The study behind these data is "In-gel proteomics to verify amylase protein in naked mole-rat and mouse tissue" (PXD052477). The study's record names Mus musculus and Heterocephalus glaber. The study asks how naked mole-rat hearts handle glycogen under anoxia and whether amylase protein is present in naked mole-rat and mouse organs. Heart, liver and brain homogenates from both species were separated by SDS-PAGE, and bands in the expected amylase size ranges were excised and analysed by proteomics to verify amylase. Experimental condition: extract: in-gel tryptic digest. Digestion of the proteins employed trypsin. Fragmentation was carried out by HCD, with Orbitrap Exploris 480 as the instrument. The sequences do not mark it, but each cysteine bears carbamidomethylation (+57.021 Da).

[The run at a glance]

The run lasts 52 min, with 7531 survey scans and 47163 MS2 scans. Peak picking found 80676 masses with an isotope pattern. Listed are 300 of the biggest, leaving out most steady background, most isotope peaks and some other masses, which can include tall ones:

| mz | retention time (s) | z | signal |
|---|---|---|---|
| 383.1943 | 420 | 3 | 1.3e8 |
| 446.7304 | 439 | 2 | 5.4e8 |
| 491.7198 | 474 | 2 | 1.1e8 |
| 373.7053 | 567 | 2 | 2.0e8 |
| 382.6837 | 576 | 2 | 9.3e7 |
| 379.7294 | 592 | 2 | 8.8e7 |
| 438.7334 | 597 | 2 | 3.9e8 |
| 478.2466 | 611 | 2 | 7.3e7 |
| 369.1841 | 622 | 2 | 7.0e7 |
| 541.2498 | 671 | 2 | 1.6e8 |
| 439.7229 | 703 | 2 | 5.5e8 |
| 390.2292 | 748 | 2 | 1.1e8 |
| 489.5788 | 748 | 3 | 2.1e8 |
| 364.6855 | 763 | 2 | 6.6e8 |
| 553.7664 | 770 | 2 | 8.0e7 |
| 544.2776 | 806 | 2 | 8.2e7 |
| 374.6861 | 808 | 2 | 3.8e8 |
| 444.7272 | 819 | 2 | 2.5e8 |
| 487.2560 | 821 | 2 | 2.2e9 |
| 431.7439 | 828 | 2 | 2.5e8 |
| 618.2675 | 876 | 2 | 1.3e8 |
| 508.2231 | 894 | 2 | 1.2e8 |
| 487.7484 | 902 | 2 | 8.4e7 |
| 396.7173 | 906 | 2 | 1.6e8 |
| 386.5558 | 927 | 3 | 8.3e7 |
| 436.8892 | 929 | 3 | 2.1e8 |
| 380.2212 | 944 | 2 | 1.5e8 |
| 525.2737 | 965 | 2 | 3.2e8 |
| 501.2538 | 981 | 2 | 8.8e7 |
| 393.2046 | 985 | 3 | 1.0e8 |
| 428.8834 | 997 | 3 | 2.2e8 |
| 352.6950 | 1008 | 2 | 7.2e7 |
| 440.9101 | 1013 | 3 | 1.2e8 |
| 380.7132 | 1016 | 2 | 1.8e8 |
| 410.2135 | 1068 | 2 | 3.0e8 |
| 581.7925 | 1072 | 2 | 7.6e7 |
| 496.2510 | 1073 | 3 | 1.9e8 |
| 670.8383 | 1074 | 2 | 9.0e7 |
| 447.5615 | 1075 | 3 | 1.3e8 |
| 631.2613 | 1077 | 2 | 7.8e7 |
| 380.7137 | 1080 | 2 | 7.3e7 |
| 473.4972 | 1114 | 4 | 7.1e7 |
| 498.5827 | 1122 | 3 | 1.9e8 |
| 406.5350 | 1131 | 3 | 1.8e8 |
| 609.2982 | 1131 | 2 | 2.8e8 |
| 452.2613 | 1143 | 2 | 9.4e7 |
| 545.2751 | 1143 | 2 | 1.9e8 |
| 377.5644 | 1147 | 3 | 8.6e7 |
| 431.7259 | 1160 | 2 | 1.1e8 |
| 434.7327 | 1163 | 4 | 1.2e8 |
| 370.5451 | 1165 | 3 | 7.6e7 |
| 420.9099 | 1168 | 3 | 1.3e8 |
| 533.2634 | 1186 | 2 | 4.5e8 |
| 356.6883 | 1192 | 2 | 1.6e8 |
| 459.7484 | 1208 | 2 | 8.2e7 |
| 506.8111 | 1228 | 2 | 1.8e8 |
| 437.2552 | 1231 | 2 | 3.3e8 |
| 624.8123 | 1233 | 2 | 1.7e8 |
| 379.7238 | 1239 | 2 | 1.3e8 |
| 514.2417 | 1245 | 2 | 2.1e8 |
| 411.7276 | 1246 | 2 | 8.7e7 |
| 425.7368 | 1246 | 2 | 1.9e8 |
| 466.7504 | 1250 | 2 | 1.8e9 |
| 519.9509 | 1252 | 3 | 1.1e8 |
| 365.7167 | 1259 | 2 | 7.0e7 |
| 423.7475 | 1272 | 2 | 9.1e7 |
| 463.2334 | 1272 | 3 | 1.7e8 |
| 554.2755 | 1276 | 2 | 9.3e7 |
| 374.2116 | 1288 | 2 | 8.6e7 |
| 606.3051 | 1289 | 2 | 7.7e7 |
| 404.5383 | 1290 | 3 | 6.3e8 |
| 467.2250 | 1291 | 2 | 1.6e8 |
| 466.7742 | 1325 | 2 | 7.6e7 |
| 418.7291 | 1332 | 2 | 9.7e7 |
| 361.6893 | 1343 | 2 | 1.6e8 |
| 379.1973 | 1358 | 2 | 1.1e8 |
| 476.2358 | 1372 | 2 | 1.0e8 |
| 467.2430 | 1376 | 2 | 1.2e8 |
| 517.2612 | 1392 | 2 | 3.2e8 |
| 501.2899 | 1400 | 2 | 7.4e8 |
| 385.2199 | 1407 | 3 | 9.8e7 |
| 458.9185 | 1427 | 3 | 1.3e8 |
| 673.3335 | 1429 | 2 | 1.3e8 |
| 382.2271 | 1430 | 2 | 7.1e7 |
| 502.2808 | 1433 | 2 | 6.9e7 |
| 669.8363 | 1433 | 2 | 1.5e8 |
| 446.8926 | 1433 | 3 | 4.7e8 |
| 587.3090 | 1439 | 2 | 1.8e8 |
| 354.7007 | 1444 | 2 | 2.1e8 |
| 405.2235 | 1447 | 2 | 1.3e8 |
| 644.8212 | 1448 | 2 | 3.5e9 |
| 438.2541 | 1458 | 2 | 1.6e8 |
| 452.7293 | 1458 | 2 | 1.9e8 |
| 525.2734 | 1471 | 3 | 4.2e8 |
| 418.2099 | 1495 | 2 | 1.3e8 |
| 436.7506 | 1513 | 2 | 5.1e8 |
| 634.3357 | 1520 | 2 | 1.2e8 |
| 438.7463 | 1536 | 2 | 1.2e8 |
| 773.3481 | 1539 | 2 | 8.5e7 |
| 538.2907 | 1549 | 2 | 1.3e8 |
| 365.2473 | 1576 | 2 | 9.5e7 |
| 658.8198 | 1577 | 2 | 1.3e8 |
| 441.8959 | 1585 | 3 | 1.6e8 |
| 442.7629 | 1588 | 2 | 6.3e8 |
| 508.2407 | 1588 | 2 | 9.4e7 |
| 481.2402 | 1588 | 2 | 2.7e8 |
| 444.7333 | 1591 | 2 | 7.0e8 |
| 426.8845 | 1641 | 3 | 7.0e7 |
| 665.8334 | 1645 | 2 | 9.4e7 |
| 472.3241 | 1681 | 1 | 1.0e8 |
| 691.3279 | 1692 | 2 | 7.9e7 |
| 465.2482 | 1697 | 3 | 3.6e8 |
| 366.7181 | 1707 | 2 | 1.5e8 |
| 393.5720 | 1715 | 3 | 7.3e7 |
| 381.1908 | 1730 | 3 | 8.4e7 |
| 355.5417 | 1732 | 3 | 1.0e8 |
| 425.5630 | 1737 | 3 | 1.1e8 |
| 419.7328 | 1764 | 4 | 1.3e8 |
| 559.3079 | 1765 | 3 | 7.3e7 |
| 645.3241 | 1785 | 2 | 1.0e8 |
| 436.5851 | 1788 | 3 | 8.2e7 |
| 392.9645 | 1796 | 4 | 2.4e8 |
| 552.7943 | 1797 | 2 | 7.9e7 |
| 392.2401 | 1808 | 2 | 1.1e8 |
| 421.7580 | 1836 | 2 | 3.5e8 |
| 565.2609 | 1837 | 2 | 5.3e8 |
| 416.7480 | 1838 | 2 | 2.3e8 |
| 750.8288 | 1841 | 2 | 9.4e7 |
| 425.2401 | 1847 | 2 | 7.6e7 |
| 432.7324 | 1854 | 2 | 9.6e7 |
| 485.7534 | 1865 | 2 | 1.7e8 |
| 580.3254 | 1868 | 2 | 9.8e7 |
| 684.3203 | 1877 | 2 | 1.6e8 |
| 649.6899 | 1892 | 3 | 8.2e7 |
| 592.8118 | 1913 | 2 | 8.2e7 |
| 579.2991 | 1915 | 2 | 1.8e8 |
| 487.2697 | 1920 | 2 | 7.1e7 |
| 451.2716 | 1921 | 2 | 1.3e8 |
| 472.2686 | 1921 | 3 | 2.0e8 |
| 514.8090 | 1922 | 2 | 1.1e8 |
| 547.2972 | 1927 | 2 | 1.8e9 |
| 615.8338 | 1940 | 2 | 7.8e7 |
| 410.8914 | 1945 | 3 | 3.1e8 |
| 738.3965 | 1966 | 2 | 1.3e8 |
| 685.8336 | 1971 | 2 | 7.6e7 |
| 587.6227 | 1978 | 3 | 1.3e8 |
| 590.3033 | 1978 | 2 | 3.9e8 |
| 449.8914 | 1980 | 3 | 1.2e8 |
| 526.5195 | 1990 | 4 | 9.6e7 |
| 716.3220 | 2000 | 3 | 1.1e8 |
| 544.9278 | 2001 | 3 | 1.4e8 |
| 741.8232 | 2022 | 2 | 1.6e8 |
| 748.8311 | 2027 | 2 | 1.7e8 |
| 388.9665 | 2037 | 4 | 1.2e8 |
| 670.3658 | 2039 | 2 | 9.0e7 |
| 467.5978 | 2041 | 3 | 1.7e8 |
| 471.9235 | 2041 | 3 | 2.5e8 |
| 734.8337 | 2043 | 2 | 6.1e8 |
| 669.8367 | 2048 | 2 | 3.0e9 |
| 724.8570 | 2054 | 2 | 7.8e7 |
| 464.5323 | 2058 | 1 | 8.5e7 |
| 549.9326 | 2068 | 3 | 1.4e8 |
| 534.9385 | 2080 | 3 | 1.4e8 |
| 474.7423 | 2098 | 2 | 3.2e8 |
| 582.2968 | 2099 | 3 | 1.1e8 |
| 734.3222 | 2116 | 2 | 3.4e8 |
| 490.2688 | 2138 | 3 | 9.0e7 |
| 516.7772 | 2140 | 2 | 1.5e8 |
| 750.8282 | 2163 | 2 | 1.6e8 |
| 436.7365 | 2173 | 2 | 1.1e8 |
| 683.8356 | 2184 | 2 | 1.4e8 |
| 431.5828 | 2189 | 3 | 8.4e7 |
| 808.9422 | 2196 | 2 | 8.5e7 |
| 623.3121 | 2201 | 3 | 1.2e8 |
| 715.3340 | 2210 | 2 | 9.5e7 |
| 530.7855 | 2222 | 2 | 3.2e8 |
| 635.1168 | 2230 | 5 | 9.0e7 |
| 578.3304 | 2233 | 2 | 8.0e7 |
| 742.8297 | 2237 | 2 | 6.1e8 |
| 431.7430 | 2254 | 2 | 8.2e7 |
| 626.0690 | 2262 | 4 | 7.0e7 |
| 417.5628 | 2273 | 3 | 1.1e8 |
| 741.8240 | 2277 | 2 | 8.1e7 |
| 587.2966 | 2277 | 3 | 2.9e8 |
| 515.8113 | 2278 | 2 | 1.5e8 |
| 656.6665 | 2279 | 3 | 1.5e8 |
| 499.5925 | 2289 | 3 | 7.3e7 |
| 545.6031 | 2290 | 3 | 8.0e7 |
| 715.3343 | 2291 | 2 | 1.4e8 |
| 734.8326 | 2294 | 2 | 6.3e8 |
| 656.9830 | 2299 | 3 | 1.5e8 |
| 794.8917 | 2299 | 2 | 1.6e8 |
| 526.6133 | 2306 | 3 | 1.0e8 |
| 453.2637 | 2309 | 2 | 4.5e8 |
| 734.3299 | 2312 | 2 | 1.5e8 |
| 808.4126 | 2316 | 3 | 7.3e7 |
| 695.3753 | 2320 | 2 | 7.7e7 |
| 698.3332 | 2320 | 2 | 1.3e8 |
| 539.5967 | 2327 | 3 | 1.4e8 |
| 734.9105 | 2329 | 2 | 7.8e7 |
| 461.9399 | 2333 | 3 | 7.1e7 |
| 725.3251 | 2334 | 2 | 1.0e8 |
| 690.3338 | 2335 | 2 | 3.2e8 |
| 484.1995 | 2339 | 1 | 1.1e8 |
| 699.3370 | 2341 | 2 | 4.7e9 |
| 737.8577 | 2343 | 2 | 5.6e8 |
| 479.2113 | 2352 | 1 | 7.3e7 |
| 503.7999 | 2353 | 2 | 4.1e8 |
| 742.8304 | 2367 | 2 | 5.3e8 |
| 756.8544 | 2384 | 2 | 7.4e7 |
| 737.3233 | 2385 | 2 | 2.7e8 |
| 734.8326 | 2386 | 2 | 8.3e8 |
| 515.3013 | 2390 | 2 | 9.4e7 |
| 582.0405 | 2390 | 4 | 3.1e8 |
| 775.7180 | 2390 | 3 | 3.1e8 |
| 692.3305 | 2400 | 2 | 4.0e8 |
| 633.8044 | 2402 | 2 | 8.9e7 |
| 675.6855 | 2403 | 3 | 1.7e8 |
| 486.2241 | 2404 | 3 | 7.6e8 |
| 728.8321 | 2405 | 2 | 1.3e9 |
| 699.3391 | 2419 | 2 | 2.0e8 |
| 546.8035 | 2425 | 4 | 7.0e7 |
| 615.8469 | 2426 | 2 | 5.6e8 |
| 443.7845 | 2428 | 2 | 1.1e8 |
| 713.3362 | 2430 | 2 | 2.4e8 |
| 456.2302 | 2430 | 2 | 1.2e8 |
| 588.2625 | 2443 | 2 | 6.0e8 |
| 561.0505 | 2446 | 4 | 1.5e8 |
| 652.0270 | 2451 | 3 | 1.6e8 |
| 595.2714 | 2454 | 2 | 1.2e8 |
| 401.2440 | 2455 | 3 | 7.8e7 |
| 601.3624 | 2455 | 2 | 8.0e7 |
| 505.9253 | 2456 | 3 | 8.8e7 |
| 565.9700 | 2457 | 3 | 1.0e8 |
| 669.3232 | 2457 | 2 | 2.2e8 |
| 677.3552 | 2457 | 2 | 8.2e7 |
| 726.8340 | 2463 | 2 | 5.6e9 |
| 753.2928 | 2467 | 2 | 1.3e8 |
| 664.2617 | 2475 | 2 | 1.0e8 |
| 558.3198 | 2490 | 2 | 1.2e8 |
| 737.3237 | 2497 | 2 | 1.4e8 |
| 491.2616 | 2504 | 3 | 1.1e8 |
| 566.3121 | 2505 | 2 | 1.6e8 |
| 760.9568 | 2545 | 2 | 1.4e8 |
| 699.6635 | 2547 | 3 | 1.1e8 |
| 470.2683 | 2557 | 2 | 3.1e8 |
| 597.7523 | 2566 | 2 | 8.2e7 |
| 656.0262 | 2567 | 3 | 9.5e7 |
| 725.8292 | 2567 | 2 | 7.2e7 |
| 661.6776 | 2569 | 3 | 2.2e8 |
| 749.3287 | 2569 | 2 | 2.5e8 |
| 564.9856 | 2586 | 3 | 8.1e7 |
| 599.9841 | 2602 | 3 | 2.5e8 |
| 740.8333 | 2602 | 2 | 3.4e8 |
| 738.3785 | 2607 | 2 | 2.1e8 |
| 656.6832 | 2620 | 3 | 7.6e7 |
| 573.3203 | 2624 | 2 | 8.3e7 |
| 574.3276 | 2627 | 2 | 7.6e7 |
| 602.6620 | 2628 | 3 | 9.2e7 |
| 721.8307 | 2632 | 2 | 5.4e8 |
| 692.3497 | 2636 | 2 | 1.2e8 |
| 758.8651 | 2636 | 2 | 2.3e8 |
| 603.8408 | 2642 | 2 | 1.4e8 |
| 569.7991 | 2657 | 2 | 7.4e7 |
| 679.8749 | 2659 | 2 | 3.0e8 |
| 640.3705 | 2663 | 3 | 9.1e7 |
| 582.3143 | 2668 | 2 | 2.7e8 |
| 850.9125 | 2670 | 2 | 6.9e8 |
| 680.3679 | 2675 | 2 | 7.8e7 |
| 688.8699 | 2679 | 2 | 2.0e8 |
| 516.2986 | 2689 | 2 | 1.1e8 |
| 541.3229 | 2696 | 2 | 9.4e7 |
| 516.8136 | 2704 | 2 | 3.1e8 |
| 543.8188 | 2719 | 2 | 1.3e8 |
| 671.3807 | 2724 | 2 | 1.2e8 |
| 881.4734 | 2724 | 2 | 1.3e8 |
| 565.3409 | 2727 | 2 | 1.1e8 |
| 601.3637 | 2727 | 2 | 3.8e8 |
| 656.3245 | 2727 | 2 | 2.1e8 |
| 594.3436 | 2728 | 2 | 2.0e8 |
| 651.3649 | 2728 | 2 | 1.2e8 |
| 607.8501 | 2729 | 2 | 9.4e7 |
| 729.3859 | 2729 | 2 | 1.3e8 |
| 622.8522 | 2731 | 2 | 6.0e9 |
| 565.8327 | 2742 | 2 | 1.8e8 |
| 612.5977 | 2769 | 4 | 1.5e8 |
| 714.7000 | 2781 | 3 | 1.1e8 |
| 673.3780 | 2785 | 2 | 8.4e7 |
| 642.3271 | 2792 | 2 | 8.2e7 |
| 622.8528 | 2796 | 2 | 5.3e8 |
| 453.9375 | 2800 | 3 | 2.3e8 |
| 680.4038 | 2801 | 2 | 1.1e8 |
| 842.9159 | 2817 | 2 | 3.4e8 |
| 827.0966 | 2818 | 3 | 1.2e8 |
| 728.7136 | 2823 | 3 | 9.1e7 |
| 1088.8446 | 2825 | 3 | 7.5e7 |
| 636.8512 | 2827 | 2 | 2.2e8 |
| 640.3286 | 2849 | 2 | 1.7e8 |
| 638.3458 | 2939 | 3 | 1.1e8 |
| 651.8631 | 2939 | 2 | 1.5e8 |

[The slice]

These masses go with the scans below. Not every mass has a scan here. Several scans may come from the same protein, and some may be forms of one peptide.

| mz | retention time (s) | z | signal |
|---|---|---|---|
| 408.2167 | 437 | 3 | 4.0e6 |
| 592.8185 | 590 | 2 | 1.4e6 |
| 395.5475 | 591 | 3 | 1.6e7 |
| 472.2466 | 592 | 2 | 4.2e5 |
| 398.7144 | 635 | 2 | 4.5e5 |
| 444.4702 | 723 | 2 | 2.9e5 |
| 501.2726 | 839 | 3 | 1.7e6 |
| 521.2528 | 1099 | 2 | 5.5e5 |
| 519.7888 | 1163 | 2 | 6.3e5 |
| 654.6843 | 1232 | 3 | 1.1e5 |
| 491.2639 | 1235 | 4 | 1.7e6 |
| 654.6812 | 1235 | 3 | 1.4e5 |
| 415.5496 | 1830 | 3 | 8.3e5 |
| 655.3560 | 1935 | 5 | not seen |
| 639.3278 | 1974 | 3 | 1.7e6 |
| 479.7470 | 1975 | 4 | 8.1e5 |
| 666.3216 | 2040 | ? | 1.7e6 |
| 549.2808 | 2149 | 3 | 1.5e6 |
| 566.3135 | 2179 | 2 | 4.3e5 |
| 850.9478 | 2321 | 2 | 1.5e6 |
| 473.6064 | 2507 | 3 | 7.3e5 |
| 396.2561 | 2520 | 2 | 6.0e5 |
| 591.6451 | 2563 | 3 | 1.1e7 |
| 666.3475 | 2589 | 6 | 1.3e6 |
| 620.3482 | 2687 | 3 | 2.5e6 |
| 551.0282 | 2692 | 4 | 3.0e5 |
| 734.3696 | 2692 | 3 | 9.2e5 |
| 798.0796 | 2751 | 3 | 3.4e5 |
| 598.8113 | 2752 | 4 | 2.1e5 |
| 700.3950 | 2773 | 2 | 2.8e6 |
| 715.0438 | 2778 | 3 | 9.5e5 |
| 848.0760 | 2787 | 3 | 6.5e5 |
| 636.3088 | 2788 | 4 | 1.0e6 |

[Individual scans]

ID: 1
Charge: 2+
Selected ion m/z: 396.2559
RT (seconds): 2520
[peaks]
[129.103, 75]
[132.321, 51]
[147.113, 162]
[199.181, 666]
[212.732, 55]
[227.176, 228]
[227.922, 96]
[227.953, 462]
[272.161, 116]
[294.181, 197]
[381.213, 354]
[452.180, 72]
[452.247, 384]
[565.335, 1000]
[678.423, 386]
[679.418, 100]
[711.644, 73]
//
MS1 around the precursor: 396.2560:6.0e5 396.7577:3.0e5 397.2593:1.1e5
What it could be:
1. LLLASFK (0.98)
Identified fragments: [(147.11, "y1 +K"), (294.18, "y2 +F"), (381.21, "y3 +S"), (452.25, "y4 +A"), (565.34, "y5 +L"), (678.42, "y6 +L"), (227.18, "b2 +LL"), (129.10, "y1-H2O"), (199.18, "a2"), (272.16, "int(LAS)")]

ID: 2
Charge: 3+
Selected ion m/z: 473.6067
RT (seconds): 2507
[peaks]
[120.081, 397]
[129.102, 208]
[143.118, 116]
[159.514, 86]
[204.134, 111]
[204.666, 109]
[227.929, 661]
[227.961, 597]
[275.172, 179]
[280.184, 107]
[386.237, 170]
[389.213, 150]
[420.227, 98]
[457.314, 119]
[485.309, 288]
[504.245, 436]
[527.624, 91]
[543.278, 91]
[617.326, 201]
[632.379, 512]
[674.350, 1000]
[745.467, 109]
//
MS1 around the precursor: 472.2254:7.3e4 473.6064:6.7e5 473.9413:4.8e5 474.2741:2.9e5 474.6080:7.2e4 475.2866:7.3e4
What it could be:
1. SGKLVFLGLDNAGK (0.99)
Identified fragments: [(204.13, "y2 +GK"), (275.17, "y3 +A"), (389.21, "y4 +N"), (504.25, "y5 +D"), (617.33, "y6 +L"), (674.35, "y7 +G"), (386.24, "b4"), (485.31, "b5 +V"), (632.38, "b6 +F"), (745.47, "b7 +L"), (129.10, "y1-H2O"), (457.31, "a5"), (120.08, "imm. F")]

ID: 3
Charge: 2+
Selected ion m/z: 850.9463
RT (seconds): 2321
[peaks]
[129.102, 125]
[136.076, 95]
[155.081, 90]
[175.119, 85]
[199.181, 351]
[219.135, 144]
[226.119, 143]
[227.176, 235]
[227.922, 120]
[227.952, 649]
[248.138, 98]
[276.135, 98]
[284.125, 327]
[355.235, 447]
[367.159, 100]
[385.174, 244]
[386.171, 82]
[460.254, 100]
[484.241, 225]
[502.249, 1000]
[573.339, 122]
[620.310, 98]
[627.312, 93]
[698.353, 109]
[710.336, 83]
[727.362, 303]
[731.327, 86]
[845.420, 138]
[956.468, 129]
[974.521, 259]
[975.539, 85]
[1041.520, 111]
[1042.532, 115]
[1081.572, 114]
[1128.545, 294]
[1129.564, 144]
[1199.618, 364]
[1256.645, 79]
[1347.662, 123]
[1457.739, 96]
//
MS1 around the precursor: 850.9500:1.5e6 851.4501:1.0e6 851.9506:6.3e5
What it could be: unknown

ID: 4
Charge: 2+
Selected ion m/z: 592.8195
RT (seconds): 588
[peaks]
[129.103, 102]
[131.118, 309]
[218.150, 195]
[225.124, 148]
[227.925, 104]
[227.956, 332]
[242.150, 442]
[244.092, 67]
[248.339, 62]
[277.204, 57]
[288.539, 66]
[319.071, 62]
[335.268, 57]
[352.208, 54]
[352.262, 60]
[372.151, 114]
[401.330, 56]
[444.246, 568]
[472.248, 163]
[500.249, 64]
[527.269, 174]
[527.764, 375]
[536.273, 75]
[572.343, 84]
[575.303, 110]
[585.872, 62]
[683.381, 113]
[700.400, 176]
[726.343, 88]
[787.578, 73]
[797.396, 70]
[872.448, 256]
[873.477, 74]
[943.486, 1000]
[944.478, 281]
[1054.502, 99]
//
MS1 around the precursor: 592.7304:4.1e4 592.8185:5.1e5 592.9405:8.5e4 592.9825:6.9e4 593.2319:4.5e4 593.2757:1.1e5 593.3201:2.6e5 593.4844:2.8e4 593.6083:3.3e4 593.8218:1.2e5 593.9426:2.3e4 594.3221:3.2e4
What it could be:
1. LQAGDQKPEAK (0.99)
Identified fragments: [(218.15, "y2 +AK"), (444.25, "y4 +PE"), (572.34, "y5 +K"), (700.40, "y6 +Q"), (872.45, "y8 +GD"), (943.49, "y9 +A"), (472.25, "y9++"), (536.27, "y10++ +Q"), (242.15, "b2 +LQ"), (129.10, "y1-H2O"), (527.27, "y10-H2O++"), (527.76, "y10-NH3++"), (225.12, "b2-NH3"), (244.09, "int(DQ)"), (372.15, "int(QAGD)")]

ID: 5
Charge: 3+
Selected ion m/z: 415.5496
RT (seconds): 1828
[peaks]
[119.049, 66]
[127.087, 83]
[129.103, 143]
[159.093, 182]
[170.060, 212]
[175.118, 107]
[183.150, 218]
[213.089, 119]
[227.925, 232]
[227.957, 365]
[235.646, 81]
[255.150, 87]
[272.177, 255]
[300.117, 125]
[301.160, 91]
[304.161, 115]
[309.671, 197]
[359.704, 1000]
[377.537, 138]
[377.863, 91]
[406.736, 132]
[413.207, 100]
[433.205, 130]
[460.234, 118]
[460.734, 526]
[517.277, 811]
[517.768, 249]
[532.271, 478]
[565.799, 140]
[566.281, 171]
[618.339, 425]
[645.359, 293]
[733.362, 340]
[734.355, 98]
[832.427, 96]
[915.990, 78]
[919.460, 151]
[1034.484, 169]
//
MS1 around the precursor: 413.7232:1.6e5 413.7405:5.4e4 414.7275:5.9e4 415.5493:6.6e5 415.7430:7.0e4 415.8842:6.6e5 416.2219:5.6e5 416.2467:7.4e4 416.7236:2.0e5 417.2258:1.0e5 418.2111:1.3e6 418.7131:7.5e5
What it could be:
1. LPDSVDWREK (0.99)
Identified fragments: [(618.34, "y4"), (309.67, "y4++"), (733.36, "y5 +D"), (832.43, "y6 +V"), (919.46, "y7 +S"), (460.23, "y7++"), (1034.48, "y8 +D"), (566.28, "y9++ +P"), (413.21, "b4"), (129.10, "y1-H2O"), (301.16, "y4-NH3++"), (183.15, "a2"), (300.12, "int(PDS)"), (159.09, "imm. W")]

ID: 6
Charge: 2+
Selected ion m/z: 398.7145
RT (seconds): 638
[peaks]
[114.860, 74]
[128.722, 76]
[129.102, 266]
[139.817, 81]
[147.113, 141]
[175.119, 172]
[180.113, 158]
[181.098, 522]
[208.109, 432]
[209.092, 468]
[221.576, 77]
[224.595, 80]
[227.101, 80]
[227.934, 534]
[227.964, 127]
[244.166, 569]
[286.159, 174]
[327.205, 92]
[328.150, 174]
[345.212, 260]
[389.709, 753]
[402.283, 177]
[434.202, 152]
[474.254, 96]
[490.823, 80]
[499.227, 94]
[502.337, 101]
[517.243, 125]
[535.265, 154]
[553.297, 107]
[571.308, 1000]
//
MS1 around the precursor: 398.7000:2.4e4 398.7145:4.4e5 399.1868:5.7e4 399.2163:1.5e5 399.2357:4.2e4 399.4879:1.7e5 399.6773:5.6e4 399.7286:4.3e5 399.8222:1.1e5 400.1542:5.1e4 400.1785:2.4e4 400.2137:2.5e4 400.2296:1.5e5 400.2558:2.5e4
What it could be:
1. QPPETPK (0.90)
Identified fragments: [(147.11, "y1 +K"), (244.17, "y2 +P"), (345.21, "y3 +T"), (474.25, "y4 +E"), (571.31, "y5 +P"), (286.16, "y5++"), (129.10, "y1-H2O"), (327.21, "y3-H2O"), (553.30, "y5-H2O"), (208.11, "b2-H2O"), (209.09, "b2-NH3"), (434.20, "b4-H2O"), (389.71, "precursor-H2O++"), (227.10, "int(PE)"), (328.15, "int(PET)")]

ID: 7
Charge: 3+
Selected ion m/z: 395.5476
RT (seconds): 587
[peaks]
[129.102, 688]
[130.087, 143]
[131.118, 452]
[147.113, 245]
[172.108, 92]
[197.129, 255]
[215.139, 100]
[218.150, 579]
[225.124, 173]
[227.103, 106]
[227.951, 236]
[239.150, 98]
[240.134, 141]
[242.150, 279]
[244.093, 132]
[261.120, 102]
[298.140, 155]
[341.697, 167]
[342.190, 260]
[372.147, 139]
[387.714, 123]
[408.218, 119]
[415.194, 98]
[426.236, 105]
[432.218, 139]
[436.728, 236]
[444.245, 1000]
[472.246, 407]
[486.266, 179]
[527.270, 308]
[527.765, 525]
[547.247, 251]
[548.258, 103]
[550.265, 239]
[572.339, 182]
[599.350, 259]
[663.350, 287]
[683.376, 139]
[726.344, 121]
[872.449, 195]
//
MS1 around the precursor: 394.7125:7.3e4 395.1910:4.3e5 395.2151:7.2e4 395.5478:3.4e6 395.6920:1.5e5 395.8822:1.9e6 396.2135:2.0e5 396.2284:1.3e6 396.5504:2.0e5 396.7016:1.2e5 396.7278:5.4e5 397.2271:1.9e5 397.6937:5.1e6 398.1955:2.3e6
Same neutral mass as scan 4, at another charge and at about the same time. Shared peaks include scan 4's b2, y2, y4, y5, y8 and y9++.
What it could be:
1. LQAGDQKPEAK (0.99)
Identified fragments: [(147.11, "y1 +K"), (218.15, "y2 +A"), (444.25, "y4 +PE"), (572.34, "y5 +K"), (408.22, "y7++ +DQ"), (872.45, "y8 +G"), (436.73, "y8++"), (472.25, "y9++ +A"), (242.15, "b2 +LQ"), (129.10, "y1-H2O"), (130.09, "y1-NH3"), (426.24, "y4-H2O"), (683.38, "y6-NH3"), (341.70, "y6-H2O++"), (342.19, "y6-NH3++"), (527.27, "y10-H2O++"), (527.77, "y10-NH3++"), (225.12, "b2-NH3"), (227.10, "int(PE)"), (244.09, "int(DQ)"), (298.14, "int(PEA)")]

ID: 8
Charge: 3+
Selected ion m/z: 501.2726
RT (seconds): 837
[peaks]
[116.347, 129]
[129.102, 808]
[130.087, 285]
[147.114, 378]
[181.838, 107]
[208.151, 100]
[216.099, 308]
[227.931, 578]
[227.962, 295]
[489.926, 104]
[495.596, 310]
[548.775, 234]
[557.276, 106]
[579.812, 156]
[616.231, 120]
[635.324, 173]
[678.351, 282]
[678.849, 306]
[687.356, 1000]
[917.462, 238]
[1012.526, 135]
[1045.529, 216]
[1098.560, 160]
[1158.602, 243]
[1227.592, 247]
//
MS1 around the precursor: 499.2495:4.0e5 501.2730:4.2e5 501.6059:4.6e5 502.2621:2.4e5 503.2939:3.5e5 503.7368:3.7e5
What it could be:
1. KSQLQNERELEK (0.95)
Identified fragments: [(147.11, "y1 +K"), (917.46, "y7"), (1045.53, "y8 +Q"), (1158.60, "y9 +L"), (579.81, "y9++"), (687.36, "y11++ +SQ"), (557.28, "b9++"), (678.35, "b11++ +LE"), (129.10, "y1-H2O"), (130.09, "y1-NH3"), (635.32, "y10-NH3++"), (678.85, "y11-NH3++"), (548.78, "b9-NH3++"), (495.60, "precursor-NH3+++"), (216.10, "int(SQ)")]

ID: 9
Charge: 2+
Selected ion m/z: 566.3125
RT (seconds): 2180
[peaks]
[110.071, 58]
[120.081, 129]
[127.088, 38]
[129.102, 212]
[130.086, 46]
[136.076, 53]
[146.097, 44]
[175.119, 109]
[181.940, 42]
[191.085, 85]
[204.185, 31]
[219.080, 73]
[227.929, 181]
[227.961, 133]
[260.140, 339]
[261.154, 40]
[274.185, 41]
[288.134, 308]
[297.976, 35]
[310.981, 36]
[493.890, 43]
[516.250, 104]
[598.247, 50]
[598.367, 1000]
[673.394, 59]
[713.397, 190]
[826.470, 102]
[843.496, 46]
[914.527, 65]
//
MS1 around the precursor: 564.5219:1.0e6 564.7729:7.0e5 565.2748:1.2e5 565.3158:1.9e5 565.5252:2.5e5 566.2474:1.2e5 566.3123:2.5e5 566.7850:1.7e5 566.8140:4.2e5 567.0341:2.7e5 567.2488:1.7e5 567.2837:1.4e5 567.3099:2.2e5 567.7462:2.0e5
What it could be: unassigned

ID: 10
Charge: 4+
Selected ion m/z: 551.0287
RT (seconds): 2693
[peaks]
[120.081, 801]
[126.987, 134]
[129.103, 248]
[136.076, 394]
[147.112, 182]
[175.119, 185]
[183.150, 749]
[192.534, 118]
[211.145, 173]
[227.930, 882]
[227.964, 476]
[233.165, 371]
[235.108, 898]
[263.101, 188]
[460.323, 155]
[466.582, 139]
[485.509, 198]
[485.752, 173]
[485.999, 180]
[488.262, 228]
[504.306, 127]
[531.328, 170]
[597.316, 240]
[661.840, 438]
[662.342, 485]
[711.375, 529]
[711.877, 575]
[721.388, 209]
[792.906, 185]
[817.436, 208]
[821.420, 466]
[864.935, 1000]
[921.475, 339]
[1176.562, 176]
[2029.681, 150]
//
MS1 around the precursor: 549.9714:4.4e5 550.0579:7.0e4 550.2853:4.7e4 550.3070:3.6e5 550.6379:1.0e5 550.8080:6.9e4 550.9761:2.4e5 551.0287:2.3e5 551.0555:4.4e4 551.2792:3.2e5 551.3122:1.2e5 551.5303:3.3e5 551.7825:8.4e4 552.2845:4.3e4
What it could be:
1. DFPLSGYVELRYDDEVKR (0.99)
Identified fragments: [(175.12, "y1 +R"), (531.33, "y4 +EVK"), (597.32, "y9++"), (661.84, "y10++ +E"), (711.38, "y11++ +V"), (792.91, "y12++ +Y"), (821.42, "y13++ +G"), (864.94, "y14++ +S"), (921.48, "y15++ +L"), (263.10, "b2 +DF"), (235.11, "a2"), (183.15, "int(PL-CO)"), (211.15, "int(PL)"), (120.08, "imm. F"), (136.08, "imm. Y"), (662.34, "y10++ iso1"), (711.88, "y11++ iso1")]

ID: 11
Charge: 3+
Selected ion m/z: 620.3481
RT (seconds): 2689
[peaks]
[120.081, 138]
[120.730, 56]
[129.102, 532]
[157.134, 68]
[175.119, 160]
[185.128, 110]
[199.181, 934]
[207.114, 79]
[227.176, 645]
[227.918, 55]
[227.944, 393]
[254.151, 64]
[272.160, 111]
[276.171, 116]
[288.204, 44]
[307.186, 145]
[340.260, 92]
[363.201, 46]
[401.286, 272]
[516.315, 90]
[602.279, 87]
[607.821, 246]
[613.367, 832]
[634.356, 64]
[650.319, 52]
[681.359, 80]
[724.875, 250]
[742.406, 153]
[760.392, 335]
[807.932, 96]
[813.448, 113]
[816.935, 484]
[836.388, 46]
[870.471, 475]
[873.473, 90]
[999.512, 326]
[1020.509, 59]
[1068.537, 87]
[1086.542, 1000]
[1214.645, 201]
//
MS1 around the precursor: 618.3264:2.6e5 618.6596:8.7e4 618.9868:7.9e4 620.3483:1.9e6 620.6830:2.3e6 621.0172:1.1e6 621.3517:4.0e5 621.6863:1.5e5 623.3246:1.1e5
What it could be:
1. LLLASFKSEGAEPDLIR (0.99)
Identified fragments: [(175.12, "y1 +R"), (288.20, "y2 +I"), (401.29, "y3 +L"), (516.32, "y4 +D"), (613.37, "y5 +P"), (307.19, "y5++"), (742.41, "y6 +E"), (813.45, "y7 +A"), (870.47, "y8 +G"), (999.51, "y9 +E"), (1086.54, "y10 +S"), (1214.65, "y11 +K"), (607.82, "y11++"), (681.36, "y12++ +F"), (724.88, "y13++ +S"), (760.39, "y14++ +A"), (816.94, "y15++ +L"), (873.47, "y16++ +L"), (227.18, "b2 +LL"), (340.26, "b3 +L"), (363.20, "y6-NH3++"), (1068.54, "y10-H2O"), (807.93, "y15-H2O++"), (199.18, "a2"), (157.13, "int(LA-CO)"), (185.13, "int(LA)"), (254.15, "int(LAS-H2O)"), (272.16, "int(LAS)"), (276.17, "int(FK)"), (120.08, "imm. F")]

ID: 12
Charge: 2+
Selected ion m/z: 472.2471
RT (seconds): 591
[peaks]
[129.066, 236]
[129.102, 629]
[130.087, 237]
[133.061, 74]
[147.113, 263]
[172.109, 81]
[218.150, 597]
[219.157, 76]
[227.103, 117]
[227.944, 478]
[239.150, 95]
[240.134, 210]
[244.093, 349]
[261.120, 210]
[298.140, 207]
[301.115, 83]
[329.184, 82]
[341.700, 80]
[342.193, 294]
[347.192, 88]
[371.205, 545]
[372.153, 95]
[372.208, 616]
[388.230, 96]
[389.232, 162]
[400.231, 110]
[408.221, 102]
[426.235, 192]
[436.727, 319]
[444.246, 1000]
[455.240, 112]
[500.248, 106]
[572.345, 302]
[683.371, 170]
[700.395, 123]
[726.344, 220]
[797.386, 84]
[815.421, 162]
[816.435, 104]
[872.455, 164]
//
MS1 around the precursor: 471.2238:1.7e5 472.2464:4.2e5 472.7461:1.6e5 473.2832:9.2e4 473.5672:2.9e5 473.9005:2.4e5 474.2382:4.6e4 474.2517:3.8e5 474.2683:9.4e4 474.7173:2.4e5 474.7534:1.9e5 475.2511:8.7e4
Against scan 7, this peptide measures about 241.14 Da lighter. The two peak together, so the shorter may have broken off the longer in the ion source. The peaks in common include scan 7's y1, y2, y4, y5, y7++, y8 and y8++.
What it could be:
1. AGDQKPEAK (0.99)
Identified fragments: [(147.11, "y1 +K"), (218.15, "y2 +A"), (347.19, "y3 +E"), (444.25, "y4 +P"), (572.35, "y5 +K"), (700.40, "y6 +Q"), (815.42, "y7 +D"), (408.22, "y7++"), (872.46, "y8 +G"), (436.73, "y8++"), (129.07, "b2 +AG"), (244.09, "b3 +D"), (372.15, "b4 +Q"), (500.25, "b5 +K"), (726.34, "b7 +PE"), (797.39, "b8 +A"), (129.10, "y1-H2O"), (130.09, "y1-NH3"), (329.18, "y3-H2O"), (426.24, "y4-H2O"), (683.37, "y6-NH3"), (341.70, "y6-H2O++"), (342.19, "y6-NH3++"), (227.10, "int(PE)"), (298.14, "int(PEA)"), (301.12, "int(GDQ)")]

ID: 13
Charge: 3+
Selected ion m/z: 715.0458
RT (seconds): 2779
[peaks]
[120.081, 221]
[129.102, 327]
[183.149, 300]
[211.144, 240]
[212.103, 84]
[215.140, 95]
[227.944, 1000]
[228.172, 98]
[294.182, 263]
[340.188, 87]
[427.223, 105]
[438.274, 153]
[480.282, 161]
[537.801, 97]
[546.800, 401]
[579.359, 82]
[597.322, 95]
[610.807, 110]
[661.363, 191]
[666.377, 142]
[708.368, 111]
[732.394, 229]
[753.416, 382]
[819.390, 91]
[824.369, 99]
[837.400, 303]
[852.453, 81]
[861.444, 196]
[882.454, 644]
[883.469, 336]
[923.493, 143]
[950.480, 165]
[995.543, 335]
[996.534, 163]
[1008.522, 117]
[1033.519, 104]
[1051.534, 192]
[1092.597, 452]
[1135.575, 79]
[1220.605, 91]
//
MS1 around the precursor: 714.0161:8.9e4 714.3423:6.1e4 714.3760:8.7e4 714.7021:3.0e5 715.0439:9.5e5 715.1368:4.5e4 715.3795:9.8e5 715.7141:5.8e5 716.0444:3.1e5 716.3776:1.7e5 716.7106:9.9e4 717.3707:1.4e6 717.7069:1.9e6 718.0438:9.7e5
What it could be:
1. VKTYTDELTPLESSVSVFK (0.99)
Identified fragments: [(294.18, "y2 +FK"), (480.28, "y4 +SV"), (579.36, "y5 +V"), (666.38, "y6 +S"), (753.42, "y7 +S"), (882.45, "y8 +E"), (995.54, "y9 +L"), (1092.60, "y10 +P"), (546.80, "y10++"), (597.32, "y11++ +T"), (228.17, "b2 +VK"), (708.37, "b6"), (837.40, "b7 +E"), (950.48, "b8 +L"), (1051.53, "b9 +T"), (129.10, "y1-H2O"), (537.80, "y10-H2O++"), (211.14, "b2-NH3"), (819.39, "b7-H2O"), (1033.52, "b9-H2O"), (215.14, "int(LT)"), (340.19, "int(PLE)"), (427.22, "int(PLES)"), (120.08, "imm. F")]
Probable second peptide in the scan: PGGLLLGDEAPNFEANTTIGR (3+), giving b3 212.10, b5 438.27, y6 661.36, b9 852.45, y8 861.44

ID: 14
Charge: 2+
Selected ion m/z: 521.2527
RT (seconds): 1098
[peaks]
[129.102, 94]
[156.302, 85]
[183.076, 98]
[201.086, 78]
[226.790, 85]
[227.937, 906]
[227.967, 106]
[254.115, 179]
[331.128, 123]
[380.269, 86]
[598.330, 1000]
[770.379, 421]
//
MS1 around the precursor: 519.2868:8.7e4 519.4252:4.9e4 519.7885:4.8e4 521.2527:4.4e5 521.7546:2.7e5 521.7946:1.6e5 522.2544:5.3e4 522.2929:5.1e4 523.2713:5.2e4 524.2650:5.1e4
What it could be:
1. (+42.01)-ASAGDPTAGPR (0.90)
Identified fragments: [(598.33, "y6"), (770.38, "y8 +GD"), (201.09, "b2 +(+42.01)-AS"), (183.08, "b2-H2O"), (254.12, "b3-H2O")]

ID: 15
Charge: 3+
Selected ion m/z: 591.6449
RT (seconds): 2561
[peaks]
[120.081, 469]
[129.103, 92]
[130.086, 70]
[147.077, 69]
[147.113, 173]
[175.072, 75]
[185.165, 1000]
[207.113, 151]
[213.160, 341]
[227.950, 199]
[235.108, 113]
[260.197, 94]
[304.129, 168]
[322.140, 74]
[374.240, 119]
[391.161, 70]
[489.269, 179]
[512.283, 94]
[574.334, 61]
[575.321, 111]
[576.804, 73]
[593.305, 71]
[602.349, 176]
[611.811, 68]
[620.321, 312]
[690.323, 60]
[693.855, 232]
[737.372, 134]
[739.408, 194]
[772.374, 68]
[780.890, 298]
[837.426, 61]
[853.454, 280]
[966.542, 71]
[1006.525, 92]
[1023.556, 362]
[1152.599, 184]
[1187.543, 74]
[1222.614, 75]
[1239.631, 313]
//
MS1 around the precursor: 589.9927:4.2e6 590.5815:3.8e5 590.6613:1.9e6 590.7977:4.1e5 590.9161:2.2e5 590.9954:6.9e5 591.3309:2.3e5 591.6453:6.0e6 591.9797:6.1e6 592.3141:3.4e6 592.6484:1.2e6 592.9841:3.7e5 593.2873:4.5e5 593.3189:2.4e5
What it could be:
1. VLSSFSEGLNHLDNLK (0.75)
Identified fragments: [(147.11, "y1 +K"), (260.20, "y2 +L"), (374.24, "y3 +N"), (489.27, "y4 +D"), (602.35, "y5 +L"), (739.41, "y6 +H"), (853.45, "y7 +N"), (966.54, "y8 +L"), (1023.56, "y9 +G"), (512.28, "y9++"), (1152.60, "y10 +E"), (576.80, "y10++"), (1239.63, "y11 +S"), (620.32, "y11++"), (693.86, "y12++ +F"), (737.37, "y13++ +S"), (780.89, "y14++ +S"), (837.43, "y15++ +L"), (213.16, "b2 +VL"), (129.10, "y1-H2O"), (130.09, "y1-NH3"), (1006.53, "y9-NH3"), (1222.61, "y11-NH3"), (611.81, "y11-NH3++"), (772.37, "y14-NH3++"), (185.17, "a2"), (147.08, "int(SS-CO)"), (175.07, "int(SS)"), (207.11, "int(SF-CO)"), (235.11, "int(SF)"), (304.13, "int(SSF-H2O)"), (322.14, "int(SSF)"), (120.08, "imm. F")]

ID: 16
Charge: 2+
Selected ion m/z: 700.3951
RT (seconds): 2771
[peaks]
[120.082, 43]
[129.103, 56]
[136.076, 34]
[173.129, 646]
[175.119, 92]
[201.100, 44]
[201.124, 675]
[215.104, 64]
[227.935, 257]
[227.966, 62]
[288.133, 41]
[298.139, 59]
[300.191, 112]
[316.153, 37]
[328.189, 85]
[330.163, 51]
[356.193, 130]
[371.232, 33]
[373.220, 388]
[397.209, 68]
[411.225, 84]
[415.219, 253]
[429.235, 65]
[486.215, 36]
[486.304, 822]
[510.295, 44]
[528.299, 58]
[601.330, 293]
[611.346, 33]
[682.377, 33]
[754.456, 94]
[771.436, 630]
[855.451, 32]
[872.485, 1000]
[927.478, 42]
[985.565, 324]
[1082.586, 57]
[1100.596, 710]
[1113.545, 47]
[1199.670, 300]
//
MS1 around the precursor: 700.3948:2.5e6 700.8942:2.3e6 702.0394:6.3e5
What it could be:
1. SLVDLTAVDIPTR (0.99)
Identified fragments: [(175.12, "y1 +R"), (373.22, "y3 +PT"), (486.30, "y4 +I"), (601.33, "y5 +D"), (771.44, "y7 +AV"), (872.49, "y8 +T"), (985.57, "y9 +L"), (1100.60, "y10 +D"), (1199.67, "y11 +V"), (201.12, "b2 +SL"), (300.19, "b3 +V"), (415.22, "b4 +D"), (528.30, "b5 +L"), (356.19, "y3-NH3"), (855.45, "y8-NH3"), (1082.59, "y10-H2O"), (397.21, "b4-H2O"), (510.30, "b5-H2O"), (611.35, "b6-H2O"), (682.38, "b7-H2O"), (173.13, "a2"), (215.10, "int(VD)"), (328.19, "int(LVD)"), (330.16, "int(DLT)"), (429.24, "int(VDLT)")]

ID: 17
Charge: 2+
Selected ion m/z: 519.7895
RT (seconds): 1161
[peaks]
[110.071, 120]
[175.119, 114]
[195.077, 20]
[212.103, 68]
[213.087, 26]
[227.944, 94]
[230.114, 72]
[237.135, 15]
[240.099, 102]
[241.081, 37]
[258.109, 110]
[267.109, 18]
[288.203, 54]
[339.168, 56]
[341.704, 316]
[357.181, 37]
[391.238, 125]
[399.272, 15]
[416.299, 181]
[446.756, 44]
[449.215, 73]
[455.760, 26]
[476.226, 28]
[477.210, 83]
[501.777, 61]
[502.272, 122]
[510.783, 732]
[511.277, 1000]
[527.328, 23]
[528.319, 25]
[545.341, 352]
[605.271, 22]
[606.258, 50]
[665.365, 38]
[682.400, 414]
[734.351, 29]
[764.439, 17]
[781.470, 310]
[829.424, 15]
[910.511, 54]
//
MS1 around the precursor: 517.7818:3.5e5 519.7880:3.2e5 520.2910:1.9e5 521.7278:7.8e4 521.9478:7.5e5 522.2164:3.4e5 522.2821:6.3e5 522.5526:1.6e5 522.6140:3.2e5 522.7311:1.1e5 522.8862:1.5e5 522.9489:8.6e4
What it could be:
1. QEVHLVSAR (0.75)
Identified fragments: [(175.12, "y1 +R"), (545.34, "y5"), (682.40, "y6 +H"), (341.70, "y6++"), (781.47, "y7 +V"), (391.24, "y7++"), (910.51, "y8 +E"), (455.76, "y8++"), (258.11, "b2 +QE"), (357.18, "b3 +V"), (527.33, "y5-H2O"), (528.32, "y5-NH3"), (764.44, "y7-NH3"), (446.76, "y8-H2O++"), (240.10, "b2-H2O"), (241.08, "b2-NH3"), (339.17, "b3-H2O"), (476.23, "b4-H2O"), (477.21, "b4-NH3"), (230.11, "a2"), (510.78, "precursor-H2O++"), (511.28, "precursor-NH3++"), (237.14, "int(VH)"), (110.07, "imm. H")]

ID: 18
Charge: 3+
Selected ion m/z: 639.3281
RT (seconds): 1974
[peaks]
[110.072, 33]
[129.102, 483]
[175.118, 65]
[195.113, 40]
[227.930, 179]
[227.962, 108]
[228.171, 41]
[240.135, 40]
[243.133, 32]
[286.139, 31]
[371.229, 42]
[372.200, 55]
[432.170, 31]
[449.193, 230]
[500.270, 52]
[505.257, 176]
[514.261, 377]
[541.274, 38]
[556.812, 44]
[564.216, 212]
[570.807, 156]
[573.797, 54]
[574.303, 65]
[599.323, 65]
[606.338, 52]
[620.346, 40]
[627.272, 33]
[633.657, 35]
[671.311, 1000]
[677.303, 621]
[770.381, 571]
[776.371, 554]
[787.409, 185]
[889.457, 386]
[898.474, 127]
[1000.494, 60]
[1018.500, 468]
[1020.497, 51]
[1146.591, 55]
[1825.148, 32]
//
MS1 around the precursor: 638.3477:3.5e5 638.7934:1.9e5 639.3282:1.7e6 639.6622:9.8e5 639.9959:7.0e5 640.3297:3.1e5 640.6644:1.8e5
What it could be:
1. NRTPSDVKELVLDNCR (0.99)
Identified fragments: [(175.12, "y1 +R"), (449.19, "y3 +NC"), (564.22, "y4 +D"), (677.30, "y5 +L"), (776.37, "y6 +V"), (889.46, "y7 +L"), (1018.50, "y8 +E"), (1146.59, "y9 +K"), (573.80, "y9++"), (372.20, "b3 +NRT"), (671.31, "b6 +PSD"), (770.38, "b7 +V"), (898.47, "b8 +K"), (514.26, "b9++ +E"), (570.81, "b10++ +L"), (620.35, "b11++ +V"), (432.17, "y3-NH3"), (1000.49, "y8-H2O"), (505.26, "b9-H2O++"), (633.66, "precursor-NH3+++"), (228.17, "int(VK)"), (243.13, "int(EL)"), (286.14, "int(TPS)"), (371.23, "int(KEL)"), (574.30, "y9++ iso1")]

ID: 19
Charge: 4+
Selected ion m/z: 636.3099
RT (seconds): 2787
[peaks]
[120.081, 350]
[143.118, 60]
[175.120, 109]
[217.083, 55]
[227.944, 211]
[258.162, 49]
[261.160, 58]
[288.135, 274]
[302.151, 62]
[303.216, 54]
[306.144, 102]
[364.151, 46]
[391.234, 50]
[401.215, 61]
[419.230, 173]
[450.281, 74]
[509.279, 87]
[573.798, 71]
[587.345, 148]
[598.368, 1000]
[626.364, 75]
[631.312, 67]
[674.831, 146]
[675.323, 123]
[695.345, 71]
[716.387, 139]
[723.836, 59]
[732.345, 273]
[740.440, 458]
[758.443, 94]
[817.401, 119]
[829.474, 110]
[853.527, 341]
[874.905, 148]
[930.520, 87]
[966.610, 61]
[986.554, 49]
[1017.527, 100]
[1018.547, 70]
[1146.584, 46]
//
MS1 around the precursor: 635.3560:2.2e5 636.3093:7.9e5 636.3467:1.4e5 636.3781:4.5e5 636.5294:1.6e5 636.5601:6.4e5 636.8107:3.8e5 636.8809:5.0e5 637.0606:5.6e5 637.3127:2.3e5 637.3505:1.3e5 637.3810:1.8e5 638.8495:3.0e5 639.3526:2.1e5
What it could be:
1. LASEFFVDGLDSDESTLEHFKR (0.99)
Identified fragments: [(175.12, "y1 +R"), (303.22, "y2 +K"), (450.28, "y3 +F"), (587.35, "y4 +H"), (716.39, "y5 +E"), (829.47, "y6 +L"), (930.52, "y7 +T"), (509.28, "y8++ +S"), (1146.58, "y9 +E"), (573.80, "y9++"), (631.31, "y10++ +D"), (674.83, "y11++ +S"), (732.35, "y12++ +D"), (817.40, "y14++ +GL"), (874.91, "y15++ +D"), (695.35, "b6"), (723.84, "y12-NH3++"), (364.15, "int(SEF)"), (120.08, "imm. F")]

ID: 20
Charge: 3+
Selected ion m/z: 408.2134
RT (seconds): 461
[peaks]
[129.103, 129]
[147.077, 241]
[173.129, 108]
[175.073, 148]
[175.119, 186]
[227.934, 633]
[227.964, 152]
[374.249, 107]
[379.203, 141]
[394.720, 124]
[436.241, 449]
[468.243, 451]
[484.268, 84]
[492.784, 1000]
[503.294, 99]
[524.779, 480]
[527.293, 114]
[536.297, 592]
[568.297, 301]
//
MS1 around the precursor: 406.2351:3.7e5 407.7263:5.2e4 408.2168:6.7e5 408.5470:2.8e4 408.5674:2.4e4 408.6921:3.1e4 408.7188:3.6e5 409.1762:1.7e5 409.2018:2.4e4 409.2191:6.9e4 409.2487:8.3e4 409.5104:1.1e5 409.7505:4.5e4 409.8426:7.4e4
What it could be:
1. SSLM(+15.99)REEAKR (0.99)
Identified fragments: [(175.12, "y1 +R"), (374.25, "y3 +AK"), (503.29, "y4 +E"), (394.72, "y6++ +RE"), (468.24, "y7++ +M(+15.99)"), (524.78, "y8++ +L"), (568.30, "y9++ +S"), (379.20, "y9+++"), (175.07, "b2 +SS"), (436.24, "y7-CH4SO++"), (492.78, "y8-CH4SO++"), (536.30, "y9-CH4SO++"), (527.29, "b5-CH4SO"), (147.08, "a2")]

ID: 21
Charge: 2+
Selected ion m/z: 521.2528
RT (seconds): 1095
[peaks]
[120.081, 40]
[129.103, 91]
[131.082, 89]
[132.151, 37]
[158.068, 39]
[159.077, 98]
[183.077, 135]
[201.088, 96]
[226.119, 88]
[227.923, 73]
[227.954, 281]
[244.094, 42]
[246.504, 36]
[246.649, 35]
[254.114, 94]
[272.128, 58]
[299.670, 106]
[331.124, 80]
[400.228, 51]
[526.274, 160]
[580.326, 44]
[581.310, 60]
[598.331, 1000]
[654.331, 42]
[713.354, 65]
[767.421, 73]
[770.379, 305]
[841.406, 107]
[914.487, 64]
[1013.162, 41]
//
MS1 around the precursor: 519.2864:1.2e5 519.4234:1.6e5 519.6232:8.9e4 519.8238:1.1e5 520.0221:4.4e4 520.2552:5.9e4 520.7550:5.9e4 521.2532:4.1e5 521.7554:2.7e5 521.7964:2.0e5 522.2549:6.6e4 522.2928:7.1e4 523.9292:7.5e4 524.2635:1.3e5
The same precursor as scan 14 and at about the same time. The peaks in common include that scan's b2, y6 and y8.
What it could be:
1. (+42.01)-ASAGDPTAGPR (0.99)
Identified fragments: [(400.23, "y4"), (598.33, "y6 +PT"), (299.67, "y6++"), (713.35, "y7 +D"), (770.38, "y8 +G"), (841.41, "y9 +A"), (201.09, "b2 +(+42.01)-AS"), (272.13, "b3 +A"), (580.33, "y6-H2O"), (581.31, "y6-NH3"), (183.08, "b2-H2O"), (254.11, "b3-H2O"), (131.08, "int(SA-CO)"), (159.08, "int(SA)"), (226.12, "int(AGP)"), (244.09, "int(AGD)"), (331.12, "int(SAGD)")]

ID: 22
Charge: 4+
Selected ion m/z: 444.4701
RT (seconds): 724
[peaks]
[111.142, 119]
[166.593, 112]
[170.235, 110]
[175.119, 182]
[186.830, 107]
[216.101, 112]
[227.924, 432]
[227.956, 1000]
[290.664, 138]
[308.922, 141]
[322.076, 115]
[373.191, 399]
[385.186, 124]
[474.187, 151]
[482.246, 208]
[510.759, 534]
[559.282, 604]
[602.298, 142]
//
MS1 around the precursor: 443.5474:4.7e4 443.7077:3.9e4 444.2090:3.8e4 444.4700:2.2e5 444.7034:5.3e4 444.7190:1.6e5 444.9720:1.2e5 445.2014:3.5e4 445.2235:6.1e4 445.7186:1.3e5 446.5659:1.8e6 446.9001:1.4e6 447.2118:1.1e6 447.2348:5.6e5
What it could be:
1. SQEELAPGSDDNKTKR (0.90)
Identified fragments: [(175.12, "y1 +R"), (482.25, "y8++"), (510.76, "y9++ +G"), (559.28, "y10++ +P"), (373.19, "y10+++"), (474.19, "b4")]

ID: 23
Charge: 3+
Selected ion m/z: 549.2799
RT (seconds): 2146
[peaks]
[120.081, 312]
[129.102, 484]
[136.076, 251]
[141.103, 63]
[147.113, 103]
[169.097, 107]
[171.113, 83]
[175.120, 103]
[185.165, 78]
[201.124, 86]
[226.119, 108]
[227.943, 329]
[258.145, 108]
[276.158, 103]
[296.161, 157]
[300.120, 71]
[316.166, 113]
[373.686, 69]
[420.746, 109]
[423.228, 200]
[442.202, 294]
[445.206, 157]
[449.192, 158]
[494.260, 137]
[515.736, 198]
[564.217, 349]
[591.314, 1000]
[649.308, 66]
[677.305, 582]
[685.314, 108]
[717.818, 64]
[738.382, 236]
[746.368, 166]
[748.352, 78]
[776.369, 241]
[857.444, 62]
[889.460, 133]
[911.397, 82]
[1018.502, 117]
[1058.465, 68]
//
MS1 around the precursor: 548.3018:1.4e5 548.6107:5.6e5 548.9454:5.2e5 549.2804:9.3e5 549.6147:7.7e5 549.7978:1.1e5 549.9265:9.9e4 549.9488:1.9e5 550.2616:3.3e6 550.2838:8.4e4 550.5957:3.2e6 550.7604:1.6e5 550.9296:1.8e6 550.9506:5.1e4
Relative to scan 18, this peptide measures about 270.14 Da lighter. Recurring here: that scan's y1, y3, y4, y5, y6, y7 and y8.
What it could be:
1. TPSDVKELVLDNCR (0.99)
Identified fragments: [(175.12, "y1 +R"), (449.19, "y3 +NC"), (564.22, "y4 +D"), (677.31, "y5 +L"), (776.37, "y6 +V"), (889.46, "y7 +L"), (1018.50, "y8 +E"), (171.11, "a2"), (258.15, "a3"), (300.12, "int(PSD)")]

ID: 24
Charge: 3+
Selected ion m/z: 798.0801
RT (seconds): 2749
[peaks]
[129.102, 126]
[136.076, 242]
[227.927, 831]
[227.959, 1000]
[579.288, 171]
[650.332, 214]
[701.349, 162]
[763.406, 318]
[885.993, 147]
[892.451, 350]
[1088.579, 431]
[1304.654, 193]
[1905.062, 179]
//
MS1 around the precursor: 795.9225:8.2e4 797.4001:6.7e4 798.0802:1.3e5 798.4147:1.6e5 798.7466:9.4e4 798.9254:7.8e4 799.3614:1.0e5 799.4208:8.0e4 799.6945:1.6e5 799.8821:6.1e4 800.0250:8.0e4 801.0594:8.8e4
What it could be:
1. YDDEVKRVVAEPVELAQEFR (0.90)
Identified fragments: [(579.29, "y4"), (650.33, "y5 +A"), (763.41, "y6 +L"), (892.45, "y7 +E"), (1088.58, "y9 +PV"), (885.99, "y15++"), (1304.65, "b11"), (701.35, "b12++ +P"), (136.08, "imm. Y")]

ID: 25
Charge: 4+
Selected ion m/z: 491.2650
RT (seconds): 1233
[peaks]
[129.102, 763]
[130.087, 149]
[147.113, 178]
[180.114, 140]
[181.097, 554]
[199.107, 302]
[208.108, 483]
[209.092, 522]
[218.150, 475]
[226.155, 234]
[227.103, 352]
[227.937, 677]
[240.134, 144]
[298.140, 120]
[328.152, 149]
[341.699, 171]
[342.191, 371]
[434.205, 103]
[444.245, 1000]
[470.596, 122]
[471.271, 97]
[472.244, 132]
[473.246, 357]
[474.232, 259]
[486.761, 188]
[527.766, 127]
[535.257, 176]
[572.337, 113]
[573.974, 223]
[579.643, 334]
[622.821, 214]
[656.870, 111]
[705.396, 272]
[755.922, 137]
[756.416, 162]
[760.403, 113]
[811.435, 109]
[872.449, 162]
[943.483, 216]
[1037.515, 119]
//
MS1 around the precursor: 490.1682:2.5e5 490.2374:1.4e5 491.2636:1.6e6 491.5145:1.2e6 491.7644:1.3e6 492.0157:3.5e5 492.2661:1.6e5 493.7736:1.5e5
Relative to scan 4, this peptide measures about 777.41 Da heavier. Recurring here: scan 4's y2, y4, y5, y8, y9 and y9++.
What it could be:
1. QPPETPKLQAGDQKPEAK (0.99)
Identified fragments: [(147.11, "y1 +K"), (218.15, "y2 +A"), (444.25, "y4 +PE"), (572.34, "y5 +K"), (872.45, "y8 +GDQ"), (943.48, "y9 +A"), (472.24, "y9++"), (656.87, "y12++ +KLQ"), (705.40, "y13++ +P"), (470.60, "y13+++"), (755.92, "y14++ +T"), (579.64, "y16+++ +PE"), (129.10, "y1-H2O"), (130.09, "y1-NH3"), (341.70, "y6-H2O++"), (342.19, "y6-NH3++"), (527.77, "y10-NH3++"), (811.44, "y15-H2O++"), (208.11, "b2-H2O"), (209.09, "b2-NH3"), (434.21, "b4-H2O"), (535.26, "b5-H2O"), (760.40, "b7-H2O"), (622.82, "b12-H2O++"), (486.76, "precursor-H2O++++"), (181.10, "int(TP-H2O)"), (199.11, "int(TP)"), (226.16, "int(PK)"), (227.10, "int(PE)"), (298.14, "int(PEA)"), (328.15, "int(PET)")]

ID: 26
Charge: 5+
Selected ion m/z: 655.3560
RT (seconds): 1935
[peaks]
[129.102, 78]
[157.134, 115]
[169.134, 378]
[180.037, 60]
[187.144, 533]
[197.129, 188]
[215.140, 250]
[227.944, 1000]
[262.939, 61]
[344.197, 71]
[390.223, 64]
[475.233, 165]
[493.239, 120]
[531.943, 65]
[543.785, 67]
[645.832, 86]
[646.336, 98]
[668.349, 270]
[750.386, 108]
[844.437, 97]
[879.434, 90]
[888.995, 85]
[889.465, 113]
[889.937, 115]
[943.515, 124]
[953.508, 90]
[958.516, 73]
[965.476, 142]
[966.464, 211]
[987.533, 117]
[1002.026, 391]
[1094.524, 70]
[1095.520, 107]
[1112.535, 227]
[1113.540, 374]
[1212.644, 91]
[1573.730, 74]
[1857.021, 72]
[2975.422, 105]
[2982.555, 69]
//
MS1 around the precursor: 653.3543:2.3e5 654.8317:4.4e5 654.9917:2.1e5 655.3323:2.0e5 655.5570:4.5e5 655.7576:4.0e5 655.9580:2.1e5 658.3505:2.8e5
What it could be: no peptide assigned

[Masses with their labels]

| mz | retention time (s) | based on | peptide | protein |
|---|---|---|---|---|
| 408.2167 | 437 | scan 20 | SSLM(+15.99)REEAKR | Stx8 |
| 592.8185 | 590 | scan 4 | LQAGDQKPEAK | NADH dehydrogenase [ubiquinone] iron-sulfur protein 3, mitochondrial (G5BPB2) |
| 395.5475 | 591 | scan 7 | LQAGDQKPEAK | NADH dehydrogenase [ubiquinone] iron-sulfur protein 3, mitochondrial (G5BPB2) |
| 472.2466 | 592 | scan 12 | AGDQKPEAK | NADH dehydrogenase [ubiquinone] iron-sulfur protein 3, mitochondrial (G5BPB2) |
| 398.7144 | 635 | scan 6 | QPPETPK | NADH dehydrogenase [ubiquinone] iron-sulfur protein 3, mitochondrial (G5BPB2) |
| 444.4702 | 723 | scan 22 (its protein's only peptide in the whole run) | SQEELAPGSDDNKTKR | Inf2 (rests on one peptide) |
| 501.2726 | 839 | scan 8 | KSQLQNERELEK | Cytochrome P450 4A4-like isoform X1 (A0AAX6QDV0) |
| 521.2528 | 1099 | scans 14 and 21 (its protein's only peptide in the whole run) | (+42.01)-ASAGDPTAGPR | Rab3d (rests on one peptide) |
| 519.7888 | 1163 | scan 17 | QEVHLVSAR (uncertain) | - |
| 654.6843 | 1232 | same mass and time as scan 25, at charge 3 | QPPETPKLQAGDQKPEAK | NADH dehydrogenase [ubiquinone] iron-sulfur protein 3, mitochondrial (G5BPB2) |
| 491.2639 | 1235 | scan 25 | QPPETPKLQAGDQKPEAK | NADH dehydrogenase [ubiquinone] iron-sulfur protein 3, mitochondrial (G5BPB2) |
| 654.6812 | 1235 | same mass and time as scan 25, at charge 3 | QPPETPKLQAGDQKPEAK | NADH dehydrogenase [ubiquinone] iron-sulfur protein 3, mitochondrial (G5BPB2) |
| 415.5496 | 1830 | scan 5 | LPDSVDWREK | Cathepsin S (G5BH45) |
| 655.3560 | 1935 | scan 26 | unknown | - |
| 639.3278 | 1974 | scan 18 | NRTPSDVKELVLDNCR | ANP32A |
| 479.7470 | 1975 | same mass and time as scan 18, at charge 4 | NRTPSDVKELVLDNCR | ANP32A |
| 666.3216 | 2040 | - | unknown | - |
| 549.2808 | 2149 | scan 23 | TPSDVKELVLDNCR | ANP32A |
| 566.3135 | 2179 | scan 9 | unknown | - |
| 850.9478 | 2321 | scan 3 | unknown | - |
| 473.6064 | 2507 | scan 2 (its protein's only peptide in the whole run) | SGKLVFLGLDNAGK | Sar1b (or a close relative) (rests on one peptide) |
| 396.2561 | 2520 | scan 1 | LLLASFK | Stx8 |
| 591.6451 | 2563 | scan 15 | VLSSFSEGLNHLDNLK (uncertain) | - |
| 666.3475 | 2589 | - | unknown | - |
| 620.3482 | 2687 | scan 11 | LLLASFKSEGAEPDLIR | Stx8 |
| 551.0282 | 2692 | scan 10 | DFPLSGYVELRYDDEVKR | NADH dehydrogenase [ubiquinone] iron-sulfur protein 3, mitochondrial (G5BPB2) |
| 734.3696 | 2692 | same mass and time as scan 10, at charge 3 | DFPLSGYVELRYDDEVKR | NADH dehydrogenase [ubiquinone] iron-sulfur protein 3, mitochondrial (G5BPB2) |
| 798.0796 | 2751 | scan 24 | YDDEVKRVVAEPVELAQEFR | NADH dehydrogenase [ubiquinone] iron-sulfur protein 3, mitochondrial (G5BPB2) |
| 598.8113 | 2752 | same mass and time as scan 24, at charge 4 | YDDEVKRVVAEPVELAQEFR | NADH dehydrogenase [ubiquinone] iron-sulfur protein 3, mitochondrial (G5BPB2) |
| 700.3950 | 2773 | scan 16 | SLVDLTAVDIPTR | NADH dehydrogenase [ubiquinone] iron-sulfur protein 3, mitochondrial (G5BPB2) |
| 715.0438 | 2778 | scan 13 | VKTYTDELTPLESSVSVFK | NADH dehydrogenase [ubiquinone] iron-sulfur protein 3, mitochondrial (G5BPB2) |
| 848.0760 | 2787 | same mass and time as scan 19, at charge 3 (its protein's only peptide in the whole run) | LASEFFVDGLDSDESTLEHFKR | CUNH15orf57 (rests on one peptide) |
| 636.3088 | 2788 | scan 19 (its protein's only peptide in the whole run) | LASEFFVDGLDSDESTLEHFKR | CUNH15orf57 (rests on one peptide) |

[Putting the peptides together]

- Scans 1, 11 and 20: 3 peptides of Syntaxin-8 (Stx8, A0AAX6R8Q8, Heterocephalus glaber). These scans cover residues 116-142 of its 275 residues.
- Scans 4, 6, 7, 10, 12, 13, 16, 24 and 25: 8 peptides of NADH dehydrogenase [ubiquinone] iron-sulfur protein 3, mitochondrial (GW7_11265, G5BPB2, Heterocephalus glaber). These scans cover residues 170-182, 203-221, 261-291 and 307-324 of its 324 residues.
- Scans 18 and 23: 2 peptides of Acidic leucine-rich nuclear phosphoprotein 32 family member (ANP32A, A0A0P6JT64, Heterocephalus glaber). These scans cover residues 13-28 of its 249 residues.